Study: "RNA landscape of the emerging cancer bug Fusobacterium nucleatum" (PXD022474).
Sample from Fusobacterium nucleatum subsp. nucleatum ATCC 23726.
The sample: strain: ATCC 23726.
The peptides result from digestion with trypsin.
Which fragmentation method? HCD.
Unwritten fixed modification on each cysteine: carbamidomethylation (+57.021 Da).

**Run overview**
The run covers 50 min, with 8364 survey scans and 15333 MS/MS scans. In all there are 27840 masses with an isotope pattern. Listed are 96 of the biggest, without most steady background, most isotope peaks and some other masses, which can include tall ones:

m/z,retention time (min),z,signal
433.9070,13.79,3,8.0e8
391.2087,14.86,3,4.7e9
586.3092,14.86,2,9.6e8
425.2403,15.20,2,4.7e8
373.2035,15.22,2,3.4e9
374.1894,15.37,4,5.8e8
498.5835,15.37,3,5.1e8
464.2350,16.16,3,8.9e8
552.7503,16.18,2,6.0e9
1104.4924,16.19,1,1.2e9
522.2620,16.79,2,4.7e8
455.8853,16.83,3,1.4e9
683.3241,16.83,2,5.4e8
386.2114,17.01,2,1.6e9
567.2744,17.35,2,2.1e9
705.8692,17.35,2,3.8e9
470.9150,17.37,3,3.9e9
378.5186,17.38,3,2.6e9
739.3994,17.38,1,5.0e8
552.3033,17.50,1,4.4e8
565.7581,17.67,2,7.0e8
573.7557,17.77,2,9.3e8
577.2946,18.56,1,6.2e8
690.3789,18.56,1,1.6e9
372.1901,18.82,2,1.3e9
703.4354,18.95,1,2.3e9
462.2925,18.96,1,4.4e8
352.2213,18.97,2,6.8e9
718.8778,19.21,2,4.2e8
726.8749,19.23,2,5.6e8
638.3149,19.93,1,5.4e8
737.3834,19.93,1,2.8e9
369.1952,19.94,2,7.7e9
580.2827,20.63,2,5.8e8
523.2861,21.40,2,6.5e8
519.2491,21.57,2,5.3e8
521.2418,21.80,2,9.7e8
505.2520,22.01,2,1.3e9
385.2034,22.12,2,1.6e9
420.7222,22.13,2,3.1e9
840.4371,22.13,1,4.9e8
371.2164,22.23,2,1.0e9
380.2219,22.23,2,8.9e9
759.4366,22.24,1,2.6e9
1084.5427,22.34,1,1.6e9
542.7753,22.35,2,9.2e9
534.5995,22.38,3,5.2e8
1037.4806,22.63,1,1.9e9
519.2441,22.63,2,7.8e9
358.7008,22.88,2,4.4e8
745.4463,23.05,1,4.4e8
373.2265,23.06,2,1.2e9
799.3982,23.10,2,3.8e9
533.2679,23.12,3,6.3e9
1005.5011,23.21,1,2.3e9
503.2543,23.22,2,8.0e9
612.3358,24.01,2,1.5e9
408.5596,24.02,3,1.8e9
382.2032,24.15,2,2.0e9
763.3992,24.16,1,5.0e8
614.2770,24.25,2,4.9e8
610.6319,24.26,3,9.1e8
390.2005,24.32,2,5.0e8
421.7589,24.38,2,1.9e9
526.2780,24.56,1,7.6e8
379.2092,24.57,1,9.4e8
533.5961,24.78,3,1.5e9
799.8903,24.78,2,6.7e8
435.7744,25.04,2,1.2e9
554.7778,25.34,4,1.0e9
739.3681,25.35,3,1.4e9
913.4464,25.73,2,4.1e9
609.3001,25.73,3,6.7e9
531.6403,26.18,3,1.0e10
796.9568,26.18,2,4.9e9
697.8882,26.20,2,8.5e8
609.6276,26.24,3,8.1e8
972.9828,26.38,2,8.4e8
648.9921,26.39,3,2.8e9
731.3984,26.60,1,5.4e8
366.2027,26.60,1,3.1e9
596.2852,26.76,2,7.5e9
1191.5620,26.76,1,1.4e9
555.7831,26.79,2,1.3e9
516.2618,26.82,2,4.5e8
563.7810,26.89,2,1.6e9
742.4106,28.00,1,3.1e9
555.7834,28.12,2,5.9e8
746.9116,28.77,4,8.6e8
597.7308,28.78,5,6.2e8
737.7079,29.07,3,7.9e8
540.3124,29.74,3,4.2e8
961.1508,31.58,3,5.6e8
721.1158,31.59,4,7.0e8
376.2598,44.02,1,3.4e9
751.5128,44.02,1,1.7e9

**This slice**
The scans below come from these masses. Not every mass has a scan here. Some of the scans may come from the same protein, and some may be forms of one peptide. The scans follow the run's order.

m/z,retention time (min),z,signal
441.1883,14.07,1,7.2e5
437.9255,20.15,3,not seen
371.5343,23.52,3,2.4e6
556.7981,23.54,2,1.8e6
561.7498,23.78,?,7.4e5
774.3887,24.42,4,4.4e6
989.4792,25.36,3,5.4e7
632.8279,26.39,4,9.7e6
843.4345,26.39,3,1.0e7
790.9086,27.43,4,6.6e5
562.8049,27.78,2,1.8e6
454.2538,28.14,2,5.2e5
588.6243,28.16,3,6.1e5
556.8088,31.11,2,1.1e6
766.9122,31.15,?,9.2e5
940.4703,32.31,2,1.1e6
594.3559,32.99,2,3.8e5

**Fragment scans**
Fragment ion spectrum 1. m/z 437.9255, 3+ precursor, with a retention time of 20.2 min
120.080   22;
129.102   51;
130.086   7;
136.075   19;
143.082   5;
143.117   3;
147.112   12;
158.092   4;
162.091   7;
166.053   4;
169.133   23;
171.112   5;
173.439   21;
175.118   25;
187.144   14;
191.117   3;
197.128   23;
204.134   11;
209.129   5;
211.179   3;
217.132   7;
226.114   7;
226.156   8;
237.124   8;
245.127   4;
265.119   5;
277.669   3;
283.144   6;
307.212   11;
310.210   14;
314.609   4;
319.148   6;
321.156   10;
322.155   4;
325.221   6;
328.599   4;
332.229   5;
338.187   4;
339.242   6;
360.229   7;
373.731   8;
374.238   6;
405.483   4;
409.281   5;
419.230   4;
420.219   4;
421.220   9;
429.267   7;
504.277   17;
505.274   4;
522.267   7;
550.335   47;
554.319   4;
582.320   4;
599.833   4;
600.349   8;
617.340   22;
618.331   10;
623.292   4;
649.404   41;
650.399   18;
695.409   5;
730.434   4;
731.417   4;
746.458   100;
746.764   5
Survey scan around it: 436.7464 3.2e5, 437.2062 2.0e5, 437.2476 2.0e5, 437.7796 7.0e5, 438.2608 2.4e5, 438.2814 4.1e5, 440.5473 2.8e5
Likeliest peptide: IPKENLLGDKGK, probability 90%
Protein: Acyl-CoA dehydrogenase, C-terminal domain protein (bcd2, D5RDU9)
Fragment annotation:
ion	m/z
y1-H2O	129.102
y1-NH3	130.086
y1	147.112
y2	204.134
y3	332.229
b3	339.242
y5	504.277
b5	582.320
y11++	599.833
b6	695.409
y7	730.434

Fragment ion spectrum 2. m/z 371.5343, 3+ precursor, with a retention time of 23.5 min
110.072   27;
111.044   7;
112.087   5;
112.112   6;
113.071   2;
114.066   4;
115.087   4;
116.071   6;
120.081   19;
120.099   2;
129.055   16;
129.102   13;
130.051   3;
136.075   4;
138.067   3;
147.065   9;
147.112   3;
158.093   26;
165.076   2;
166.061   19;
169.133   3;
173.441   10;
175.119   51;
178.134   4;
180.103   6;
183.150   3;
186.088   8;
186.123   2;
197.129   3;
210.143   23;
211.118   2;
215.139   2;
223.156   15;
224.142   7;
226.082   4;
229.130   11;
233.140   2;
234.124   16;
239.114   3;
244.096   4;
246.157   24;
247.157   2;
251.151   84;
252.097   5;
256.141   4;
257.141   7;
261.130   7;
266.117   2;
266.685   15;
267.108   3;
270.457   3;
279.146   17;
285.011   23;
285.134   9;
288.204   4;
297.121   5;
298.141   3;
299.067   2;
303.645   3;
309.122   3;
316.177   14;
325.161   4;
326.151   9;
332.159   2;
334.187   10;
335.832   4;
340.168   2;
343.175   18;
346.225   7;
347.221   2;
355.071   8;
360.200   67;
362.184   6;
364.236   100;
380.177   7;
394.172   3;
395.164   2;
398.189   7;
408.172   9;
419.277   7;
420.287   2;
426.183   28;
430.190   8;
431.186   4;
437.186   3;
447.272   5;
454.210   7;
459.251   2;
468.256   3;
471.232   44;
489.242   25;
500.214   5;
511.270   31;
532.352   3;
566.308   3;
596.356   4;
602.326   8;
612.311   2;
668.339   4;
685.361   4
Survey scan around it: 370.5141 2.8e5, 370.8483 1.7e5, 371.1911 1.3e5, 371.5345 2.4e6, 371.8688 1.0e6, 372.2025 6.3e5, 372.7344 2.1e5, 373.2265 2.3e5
Likeliest peptide: IHLM(+15.99)LENAR, probability 99%
Protein: 2-hydroxyglutaryl-CoA dehydratase (HMPREF0397_0892, D5RCF7)
Fragment annotation:
ion	m/z
imm H	110.072
imm R-NH3	112.087
y1-NH3	158.093
y1	175.119
internal NA	186.088
a2	223.156
internal EN-H2O	226.082
y2-NH3	229.130
b2-H2O	233.140
internal EN	244.096
y2	246.157
b2	251.151
b4++	256.141
internal LM(+15.99)	261.130
y3-NH3	343.175
b3-H2O	346.225
y3	360.200
b3	364.236
internal HLM(+15.99)	398.189
b4-CH4SO	447.272
y4-H2O	471.232
y4	489.242
b4	511.270
y5	602.326
y6-CH4SO	685.361

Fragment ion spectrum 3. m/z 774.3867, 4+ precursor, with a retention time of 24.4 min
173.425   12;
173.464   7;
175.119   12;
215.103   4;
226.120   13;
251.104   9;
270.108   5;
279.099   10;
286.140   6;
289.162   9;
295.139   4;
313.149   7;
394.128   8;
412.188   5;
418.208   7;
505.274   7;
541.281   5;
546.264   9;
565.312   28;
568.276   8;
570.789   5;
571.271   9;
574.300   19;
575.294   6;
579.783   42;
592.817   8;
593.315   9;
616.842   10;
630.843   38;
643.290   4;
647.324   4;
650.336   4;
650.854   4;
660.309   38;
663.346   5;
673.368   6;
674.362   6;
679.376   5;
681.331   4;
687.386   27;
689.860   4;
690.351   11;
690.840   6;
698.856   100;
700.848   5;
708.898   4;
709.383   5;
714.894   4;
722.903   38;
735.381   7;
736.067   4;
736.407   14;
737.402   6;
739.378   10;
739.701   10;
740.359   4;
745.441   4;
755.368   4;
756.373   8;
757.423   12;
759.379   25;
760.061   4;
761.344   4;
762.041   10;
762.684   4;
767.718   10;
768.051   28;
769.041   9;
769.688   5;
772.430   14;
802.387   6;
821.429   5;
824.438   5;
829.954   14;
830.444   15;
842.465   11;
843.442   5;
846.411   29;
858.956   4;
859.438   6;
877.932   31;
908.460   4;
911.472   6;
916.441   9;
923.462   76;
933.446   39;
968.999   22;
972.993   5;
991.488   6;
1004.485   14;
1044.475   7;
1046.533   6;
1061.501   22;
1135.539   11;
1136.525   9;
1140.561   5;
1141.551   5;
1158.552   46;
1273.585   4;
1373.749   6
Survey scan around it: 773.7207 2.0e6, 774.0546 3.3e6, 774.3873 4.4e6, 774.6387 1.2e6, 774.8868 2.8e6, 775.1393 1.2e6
Likeliest peptide: KIKDNHPEANIIAVDYDPGASSVNQENR, probability 99%
Protein: 2-hydroxyglutaryl-CoA dehydratase (HMPREF0397_0892, D5RCF7)
Fragment annotation:
ion	m/z
y1	175.119
internal VD	215.103
internal PGA	226.120
internal DY-CO	251.104
internal DPG	270.108
internal DY	279.099
internal AVD	286.140
y2	289.162
internal DYD	394.128
internal PEAN	412.188
y3	418.208
y4	546.264
y11-NH3++	571.271
b10++	574.300
y11++	579.783
b11++	630.843
y5-NH3	643.290
y5	660.309
b12++	687.386
b13++	722.903
b6	736.407
y6	759.379
b14++	772.430
b15-NH3++	821.429
b15++	829.954
y7	846.411
b16++	911.472
y8	933.446
b17++	968.999
y9	1004.485
y10-NH3	1044.475
y10	1061.501
y11-H2O	1140.561
y11	1158.552
y12	1273.585
b12	1373.749

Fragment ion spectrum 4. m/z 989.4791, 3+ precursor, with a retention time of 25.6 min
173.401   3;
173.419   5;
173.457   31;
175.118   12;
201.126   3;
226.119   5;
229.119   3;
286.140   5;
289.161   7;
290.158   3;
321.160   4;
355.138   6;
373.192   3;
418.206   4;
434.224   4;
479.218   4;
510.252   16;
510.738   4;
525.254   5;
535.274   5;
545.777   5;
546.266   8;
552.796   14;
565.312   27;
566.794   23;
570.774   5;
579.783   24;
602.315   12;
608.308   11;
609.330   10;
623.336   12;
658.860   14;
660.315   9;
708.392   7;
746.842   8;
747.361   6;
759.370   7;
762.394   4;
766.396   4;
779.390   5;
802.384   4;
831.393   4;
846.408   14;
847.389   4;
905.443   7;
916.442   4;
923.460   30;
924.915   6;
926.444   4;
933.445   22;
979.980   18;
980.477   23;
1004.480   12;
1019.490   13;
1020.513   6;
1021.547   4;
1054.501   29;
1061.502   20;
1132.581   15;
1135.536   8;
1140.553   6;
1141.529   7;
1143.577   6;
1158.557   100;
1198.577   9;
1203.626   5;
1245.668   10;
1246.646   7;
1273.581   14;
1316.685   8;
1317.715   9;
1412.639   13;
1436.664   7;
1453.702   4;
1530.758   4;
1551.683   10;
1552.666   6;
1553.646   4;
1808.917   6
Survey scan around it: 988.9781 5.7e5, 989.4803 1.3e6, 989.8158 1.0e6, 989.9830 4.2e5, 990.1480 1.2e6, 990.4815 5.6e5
Compared with scan 3, the neutral mass is about 128.10 Da lighter. Shared peaks include scan 3's y6, y7, y8, y9, y10, y11, y11++ and y12. Shifted by that mass, divided by the ion's charge: scan 3's b6 to 608.308 (b5 here), b10++ to 510.252 (b9++ here), b11++ to 566.794 (b10++ here), b12 to 1245.668 (b11 here), b12++ to 623.336 (b11++ here).
Likeliest peptide: IKDNHPEANIIAVDYDPGASSVNQENR, probability 99%
Protein: 2-hydroxyglutaryl-CoA dehydratase (HMPREF0397_0892, D5RCF7)
Fragment annotation:
ion	m/z
y1	175.118
internal PGA	226.119
internal AVD	286.140
y2	289.161
y3	418.206
b9++	510.252
y4	546.266
b10++	566.794
y11-H2O++	570.774
y11++	579.783
b5	608.308
b11++	623.336
b12++	658.860
y5	660.315
b13++	708.392
y6	759.370
y7	846.408
b8	905.443
y8	933.445
y9	1004.480
b9	1019.490
y10	1061.502
b10	1132.581
y11-H2O	1140.553
y11-NH3	1141.529
y11	1158.557
b11	1245.668
y12	1273.581
b12	1316.685
y13	1436.664
y14	1551.683
b16	1808.917

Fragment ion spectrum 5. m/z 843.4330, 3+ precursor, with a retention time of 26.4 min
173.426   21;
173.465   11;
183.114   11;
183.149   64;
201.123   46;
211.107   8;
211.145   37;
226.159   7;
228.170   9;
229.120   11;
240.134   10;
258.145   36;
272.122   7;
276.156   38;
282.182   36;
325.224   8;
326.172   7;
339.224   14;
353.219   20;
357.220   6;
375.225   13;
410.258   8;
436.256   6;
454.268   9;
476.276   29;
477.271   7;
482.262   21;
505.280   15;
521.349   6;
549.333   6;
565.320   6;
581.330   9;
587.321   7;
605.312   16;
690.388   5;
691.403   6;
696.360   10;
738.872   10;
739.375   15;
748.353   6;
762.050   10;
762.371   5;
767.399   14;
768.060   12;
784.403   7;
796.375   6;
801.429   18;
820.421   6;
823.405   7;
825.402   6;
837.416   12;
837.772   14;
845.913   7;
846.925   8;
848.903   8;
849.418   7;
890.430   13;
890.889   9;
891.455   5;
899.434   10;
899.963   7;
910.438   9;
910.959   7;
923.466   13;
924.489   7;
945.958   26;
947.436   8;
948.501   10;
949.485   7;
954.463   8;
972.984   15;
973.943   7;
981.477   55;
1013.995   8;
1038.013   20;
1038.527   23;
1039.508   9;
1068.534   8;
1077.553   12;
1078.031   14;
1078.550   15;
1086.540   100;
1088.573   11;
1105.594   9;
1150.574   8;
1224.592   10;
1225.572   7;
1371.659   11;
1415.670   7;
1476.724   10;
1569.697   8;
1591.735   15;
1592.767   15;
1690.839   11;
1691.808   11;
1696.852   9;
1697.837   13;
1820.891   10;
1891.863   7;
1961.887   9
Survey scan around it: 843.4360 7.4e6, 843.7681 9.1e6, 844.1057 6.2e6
Likeliest peptide: EVKPIAAEVDENERFPVETVEK, probability 99%
Protein: Acyl-CoA dehydrogenase, C-terminal domain protein (bcd2, D5RDU9)
Fragment annotation:
ion	m/z
internal PI-CO	183.149
a2	201.123
b2-H2O	211.107
internal PI	211.145
internal VK	228.170
b2	229.120
y2-H2O	258.145
internal AAE	272.122
y2	276.156
internal PIA	282.182
internal VKP	325.224
internal PVE	326.172
internal PIAA	353.219
b3	357.220
y3	375.225
b4-H2O	436.256
b4	454.268
y4	476.276
internal PIAAE	482.262
b5-H2O	549.333
internal PIAAEV	581.330
y5	605.312
b7-H2O	691.403
y12++	738.872
y12++ M+1	739.375
y20+++	767.399
y7-NH3	784.403
y13++	796.375
y7	801.429
p-H2O+++	837.416
p-NH3+++	837.772
y14++	845.913
y15++	910.438
y16++	945.958
y8	948.501
y17++	981.477
y18++	1038.013
b19-H2O++	1068.534
b19++	1077.553
y19-NH3++	1078.031
y19++	1086.540
y20++	1150.574
y12	1476.724
y13	1591.735
y14	1690.839

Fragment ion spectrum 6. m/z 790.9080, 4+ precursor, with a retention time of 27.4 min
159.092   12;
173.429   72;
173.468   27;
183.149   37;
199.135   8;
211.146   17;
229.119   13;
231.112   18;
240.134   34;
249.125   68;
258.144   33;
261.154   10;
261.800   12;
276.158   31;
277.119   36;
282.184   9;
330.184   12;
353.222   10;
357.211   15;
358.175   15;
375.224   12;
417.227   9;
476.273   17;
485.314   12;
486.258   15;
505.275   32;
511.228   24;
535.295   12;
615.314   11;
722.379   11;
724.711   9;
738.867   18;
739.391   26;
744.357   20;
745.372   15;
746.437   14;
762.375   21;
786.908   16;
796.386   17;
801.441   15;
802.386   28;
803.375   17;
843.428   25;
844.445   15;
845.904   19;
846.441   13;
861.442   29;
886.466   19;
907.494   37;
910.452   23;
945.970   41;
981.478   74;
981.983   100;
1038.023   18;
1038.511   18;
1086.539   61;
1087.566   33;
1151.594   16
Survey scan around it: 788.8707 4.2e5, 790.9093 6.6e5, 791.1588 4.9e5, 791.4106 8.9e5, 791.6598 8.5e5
Relative to scan 5, this peptide measures about 632.33 Da heavier. Recurring here: scan 5's y12++, y13++, y14++, y15++, y16++, y17++, y18++ and y19++. Moved by the same mass: that scan's b2 to 861.442 (b7 here).
Likeliest peptide: EFVEKEVKPIAAEVDENERFPVETVEK, probability 99%
Protein: Acyl-CoA dehydrogenase, C-terminal domain protein (bcd2, D5RDU9)
Fragment annotation:
ion	m/z
internal PI-CO	183.149
internal PI	211.146
internal VE	229.119
a2	249.125
y2-H2O	258.144
y2	276.158
b2	277.119
internal PIA	282.184
internal PIAA	353.222
y3-H2O	357.211
b3-H2O	358.175
y3	375.224
y4	476.273
internal KEVK	485.314
b8-H2O++	486.258
b5-H2O	615.314
y19+++	724.711
y12++	738.867
b6-H2O	744.357
b6	762.375
y13++	796.386
y7	801.441
y22+++	843.428
y14++	845.904
b7	861.442
y15++	910.452
y16++	945.970
y17++	981.478
y17++ M+1	981.983
y18++	1038.023
y19++	1086.539
y9-NH3	1087.566

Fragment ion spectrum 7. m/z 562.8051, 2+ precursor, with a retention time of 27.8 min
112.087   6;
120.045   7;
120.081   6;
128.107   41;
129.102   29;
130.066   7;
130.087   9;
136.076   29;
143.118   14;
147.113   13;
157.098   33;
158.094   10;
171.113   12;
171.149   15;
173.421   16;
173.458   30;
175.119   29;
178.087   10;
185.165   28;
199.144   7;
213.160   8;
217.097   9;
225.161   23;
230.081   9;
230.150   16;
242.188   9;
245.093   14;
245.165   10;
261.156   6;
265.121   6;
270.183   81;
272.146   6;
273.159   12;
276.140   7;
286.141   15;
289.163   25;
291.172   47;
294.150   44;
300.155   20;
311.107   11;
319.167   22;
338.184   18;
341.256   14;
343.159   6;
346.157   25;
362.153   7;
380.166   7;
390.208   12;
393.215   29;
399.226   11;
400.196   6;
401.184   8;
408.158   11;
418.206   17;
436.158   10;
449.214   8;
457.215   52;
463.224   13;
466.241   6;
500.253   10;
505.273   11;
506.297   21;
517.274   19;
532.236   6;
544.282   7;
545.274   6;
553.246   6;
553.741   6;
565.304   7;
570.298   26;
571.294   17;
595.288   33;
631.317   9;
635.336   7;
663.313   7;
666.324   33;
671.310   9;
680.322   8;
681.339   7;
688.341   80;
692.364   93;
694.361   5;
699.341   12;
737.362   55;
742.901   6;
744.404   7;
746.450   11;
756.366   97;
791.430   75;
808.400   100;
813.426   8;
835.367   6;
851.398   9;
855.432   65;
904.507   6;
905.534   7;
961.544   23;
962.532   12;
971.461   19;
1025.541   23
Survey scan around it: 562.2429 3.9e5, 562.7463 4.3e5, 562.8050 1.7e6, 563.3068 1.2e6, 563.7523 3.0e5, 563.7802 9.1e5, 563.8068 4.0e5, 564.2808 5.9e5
Likeliest peptide: VGIVGEIYM(+15.99)K, probability 99%
Protein: 2-hydroxyglutaryl-CoA dehydratase (HMPREF0397_0892, D5RCF7)
Fragment annotation:
ion	m/z
a2	129.102
y1-NH3	130.087
imm Y	136.076
y1	147.113
b2	157.098
y2-CH4SO	230.150
a3	242.188
b3	270.183
y2-H2O	276.140
internal VGE	286.141
y2	294.150
internal GEI	300.155
y3-CH4SO	393.215
internal IVGE	399.226
y3	457.215
internal GEIY	463.224
y4-CH4SO	506.297
y4	570.298
y6-CH4SO	692.364
y5	699.341
y6	756.366
y7-CH4SO	791.430
y7	855.432
y9-CH4SO	961.544
y9	1025.541

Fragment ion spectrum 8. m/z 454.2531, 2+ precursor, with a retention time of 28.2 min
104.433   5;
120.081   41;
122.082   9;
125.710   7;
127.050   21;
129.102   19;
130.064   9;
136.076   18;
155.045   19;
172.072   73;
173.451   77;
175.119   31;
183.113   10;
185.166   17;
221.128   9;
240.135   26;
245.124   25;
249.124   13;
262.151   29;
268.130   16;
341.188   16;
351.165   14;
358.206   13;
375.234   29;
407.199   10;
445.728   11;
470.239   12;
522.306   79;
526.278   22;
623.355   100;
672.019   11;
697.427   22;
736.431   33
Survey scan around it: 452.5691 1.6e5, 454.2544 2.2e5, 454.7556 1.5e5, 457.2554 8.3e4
Likeliest peptide: GNLTFLSR, probability 99%
Protein: Outer membrane protein (HMPREF0397_1296, D5RDL1)
Fragment annotation:
ion	m/z
imm F	120.081
b2-NH3	155.045
b2	172.072
y1	175.119
internal TF-CO	221.128
y2-NH3	245.124
internal TF	249.124
y2	262.151
b3-NH3	268.130
y3-NH3	358.206
y3	375.234
y4	522.306
y5	623.355
y6	736.431

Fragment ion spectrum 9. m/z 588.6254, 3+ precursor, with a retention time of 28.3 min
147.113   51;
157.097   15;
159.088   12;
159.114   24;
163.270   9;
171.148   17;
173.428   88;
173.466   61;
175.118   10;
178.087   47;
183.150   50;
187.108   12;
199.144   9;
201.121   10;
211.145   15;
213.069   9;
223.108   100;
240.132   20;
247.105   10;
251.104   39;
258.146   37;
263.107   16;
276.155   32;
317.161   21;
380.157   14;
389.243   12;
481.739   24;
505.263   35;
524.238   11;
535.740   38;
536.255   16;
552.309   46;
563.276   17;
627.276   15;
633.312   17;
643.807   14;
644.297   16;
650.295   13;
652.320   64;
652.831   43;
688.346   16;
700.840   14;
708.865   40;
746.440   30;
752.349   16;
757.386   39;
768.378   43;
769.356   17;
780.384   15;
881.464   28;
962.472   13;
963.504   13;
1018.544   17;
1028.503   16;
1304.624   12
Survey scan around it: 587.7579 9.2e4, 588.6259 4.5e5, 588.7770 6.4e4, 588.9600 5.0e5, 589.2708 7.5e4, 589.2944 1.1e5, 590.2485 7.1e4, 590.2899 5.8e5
Likeliest peptide: YSPLGNNHLTDYLEK, probability 99%
Protein: 2-hydroxyglutaryl-CoA dehydratase (HMPREF0397_0892, D5RCF7)
Fragment annotation:
ion	m/z
y1	147.113
a2	223.108
b2	251.104
y2-H2O	258.146
y2	276.155
y3	389.243
y13+++	505.263
y4	552.309
internal PLGNNH	633.312
y11-NH3++	643.807
y5-NH3	650.295
y11++	652.320
y12++	708.865
y13++	757.386
y6	768.378
y7	881.464

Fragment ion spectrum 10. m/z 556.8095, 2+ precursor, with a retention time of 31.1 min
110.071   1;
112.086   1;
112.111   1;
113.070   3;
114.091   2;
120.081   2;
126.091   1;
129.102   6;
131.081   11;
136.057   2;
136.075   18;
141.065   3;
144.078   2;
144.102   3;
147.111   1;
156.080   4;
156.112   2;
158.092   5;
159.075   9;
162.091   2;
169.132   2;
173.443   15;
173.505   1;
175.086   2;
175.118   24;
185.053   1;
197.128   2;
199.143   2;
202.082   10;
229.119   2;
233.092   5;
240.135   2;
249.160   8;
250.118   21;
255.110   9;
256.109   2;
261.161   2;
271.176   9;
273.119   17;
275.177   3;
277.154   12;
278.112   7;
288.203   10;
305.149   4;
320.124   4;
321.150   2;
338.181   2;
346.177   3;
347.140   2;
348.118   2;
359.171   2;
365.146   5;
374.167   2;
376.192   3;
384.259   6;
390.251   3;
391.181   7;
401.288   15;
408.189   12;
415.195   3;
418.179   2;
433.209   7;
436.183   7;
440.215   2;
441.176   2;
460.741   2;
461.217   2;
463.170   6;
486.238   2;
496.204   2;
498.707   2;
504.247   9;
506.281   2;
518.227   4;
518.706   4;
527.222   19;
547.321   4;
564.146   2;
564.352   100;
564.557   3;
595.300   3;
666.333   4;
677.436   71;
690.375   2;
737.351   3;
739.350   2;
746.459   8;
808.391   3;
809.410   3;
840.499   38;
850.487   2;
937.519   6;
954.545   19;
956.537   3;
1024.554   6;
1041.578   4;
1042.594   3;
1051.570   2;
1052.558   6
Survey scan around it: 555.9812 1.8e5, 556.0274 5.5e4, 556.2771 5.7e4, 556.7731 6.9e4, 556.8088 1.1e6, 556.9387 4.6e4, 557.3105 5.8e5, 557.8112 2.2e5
Likeliest peptide: ASNYIYLLR, probability 99%
Protein: 2-hydroxyglutaryl-CoA dehydratase (HMPREF0397_0892, D5RCF7)
Fragment annotation:
ion	m/z
imm R-NH3	112.086
a2	131.081
imm Y	136.075
b2-H2O	141.065
y1-NH3	158.092
b2	159.075
y1	175.118
internal SN	202.082
internal YI-CO	249.160
internal NY-CO	250.118
b3-H2O	255.110
y2-NH3	271.176
b3	273.119
internal YI	277.154
internal NY	278.112
y2	288.203
internal SNY	365.146
y3-NH3	384.259
y3	401.288
a4	408.189
b4-H2O	418.179
b4	436.183
internal YIY	440.215
y4-NH3	547.321
y4	564.352
y5	677.436
b7-NH3	808.391
y6	840.499
y7-NH3	937.519
y7	954.545
y8-NH3	1024.554
y8	1041.578

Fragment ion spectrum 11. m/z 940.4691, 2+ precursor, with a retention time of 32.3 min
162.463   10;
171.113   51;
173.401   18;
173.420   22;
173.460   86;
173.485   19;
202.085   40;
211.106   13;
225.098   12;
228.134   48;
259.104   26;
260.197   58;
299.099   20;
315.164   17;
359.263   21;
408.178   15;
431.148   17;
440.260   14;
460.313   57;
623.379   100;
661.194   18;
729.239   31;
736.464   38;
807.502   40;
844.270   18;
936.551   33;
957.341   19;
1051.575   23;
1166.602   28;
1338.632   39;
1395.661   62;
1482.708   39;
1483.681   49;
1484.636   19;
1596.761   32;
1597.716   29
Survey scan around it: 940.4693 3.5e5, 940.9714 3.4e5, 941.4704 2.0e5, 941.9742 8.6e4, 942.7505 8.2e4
Likeliest peptide: GIINSGGDDDEAIYTVLK, probability 99%
Protein: Efflux ABC transporter, permease protein (HMPREF0397_0849, D5RCB4)
Fragment annotation:
ion	m/z
b2	171.113
internal NS	202.085
internal IN	228.134
internal NSG	259.104
y2	260.197
y3	359.263
y4	460.313
y5	623.379
y6	736.464
y7	807.502
y8	936.551
y9	1051.575
y10	1166.602
y12	1338.632
y13	1395.661
y14	1482.708
y15	1596.761

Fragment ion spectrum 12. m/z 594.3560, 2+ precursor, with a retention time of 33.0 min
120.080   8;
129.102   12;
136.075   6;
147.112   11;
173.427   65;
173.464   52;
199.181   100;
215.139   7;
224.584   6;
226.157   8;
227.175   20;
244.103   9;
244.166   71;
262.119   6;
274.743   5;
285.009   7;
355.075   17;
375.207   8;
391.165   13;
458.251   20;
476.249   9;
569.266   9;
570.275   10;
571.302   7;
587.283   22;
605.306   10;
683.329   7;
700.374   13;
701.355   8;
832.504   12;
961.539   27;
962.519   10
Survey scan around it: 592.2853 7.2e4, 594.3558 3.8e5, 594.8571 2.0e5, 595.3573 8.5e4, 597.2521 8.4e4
Likeliest peptide: IIENFLTIPK, probability 90%
Protein: 2-hydroxyglutaryl-CoA dehydratase (HMPREF0397_0892, D5RCF7)
Fragment annotation:
ion	m/z
imm F	120.080
y1-H2O	129.102
y1	147.112
a2	199.181
internal LT	215.139
y2-H2O	226.157
b2	227.175
y2	244.166
internal NF	262.119
internal NFL	375.207
internal ENF	391.165
internal NFLT	476.249
y7	832.504
y8	961.539

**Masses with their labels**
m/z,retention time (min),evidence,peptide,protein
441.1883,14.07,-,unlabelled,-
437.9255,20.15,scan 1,IPKENLLGDKGK,bcd2
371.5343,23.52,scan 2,IHLM(+15.99)LENAR,2-hydroxyglutaryl-CoA dehydratase (D5RCF7)
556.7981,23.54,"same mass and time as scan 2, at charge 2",IHLM(+15.99)LENAR,2-hydroxyglutaryl-CoA dehydratase (D5RCF7)
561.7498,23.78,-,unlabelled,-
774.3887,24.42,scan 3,KIKDNHPEANIIAVDYDPGASSVNQENR,2-hydroxyglutaryl-CoA dehydratase (D5RCF7)
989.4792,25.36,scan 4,IKDNHPEANIIAVDYDPGASSVNQENR,2-hydroxyglutaryl-CoA dehydratase (D5RCF7)
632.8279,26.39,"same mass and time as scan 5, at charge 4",EVKPIAAEVDENERFPVETVEK,bcd2
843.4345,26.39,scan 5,EVKPIAAEVDENERFPVETVEK,bcd2
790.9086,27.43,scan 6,EFVEKEVKPIAAEVDENERFPVETVEK,bcd2
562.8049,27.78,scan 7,VGIVGEIYM(+15.99)K,2-hydroxyglutaryl-CoA dehydratase (D5RCF7)
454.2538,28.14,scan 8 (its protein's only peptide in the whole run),GNLTFLSR,Outer membrane protein (D5RDL1) (rests on one peptide)
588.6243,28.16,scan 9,YSPLGNNHLTDYLEK,2-hydroxyglutaryl-CoA dehydratase (D5RCF7)
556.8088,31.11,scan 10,ASNYIYLLR,2-hydroxyglutaryl-CoA dehydratase (D5RCF7)
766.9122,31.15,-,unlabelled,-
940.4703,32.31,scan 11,GIINSGGDDDEAIYTVLK,"Efflux ABC transporter, permease protein (D5RCB4)"
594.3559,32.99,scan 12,IIENFLTIPK,2-hydroxyglutaryl-CoA dehydratase (D5RCF7)

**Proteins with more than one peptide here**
- Scans 1, 5 and 6: 3 peptides of Acyl-CoA dehydrogenase, C-terminal domain protein (bcd2, D5RDU9). These scans cover residues 18-44 and 221-232 of its 381 residues.
- Scans 2, 3, 4, 7, 9, 10 and 12: 7 peptides of 2-hydroxyglutaryl-CoA dehydratase (HMPREF0397_0892, D5RCF7). These scans cover residues 91-99, 193-202, 211-235 and 362-398 of its 407 residues.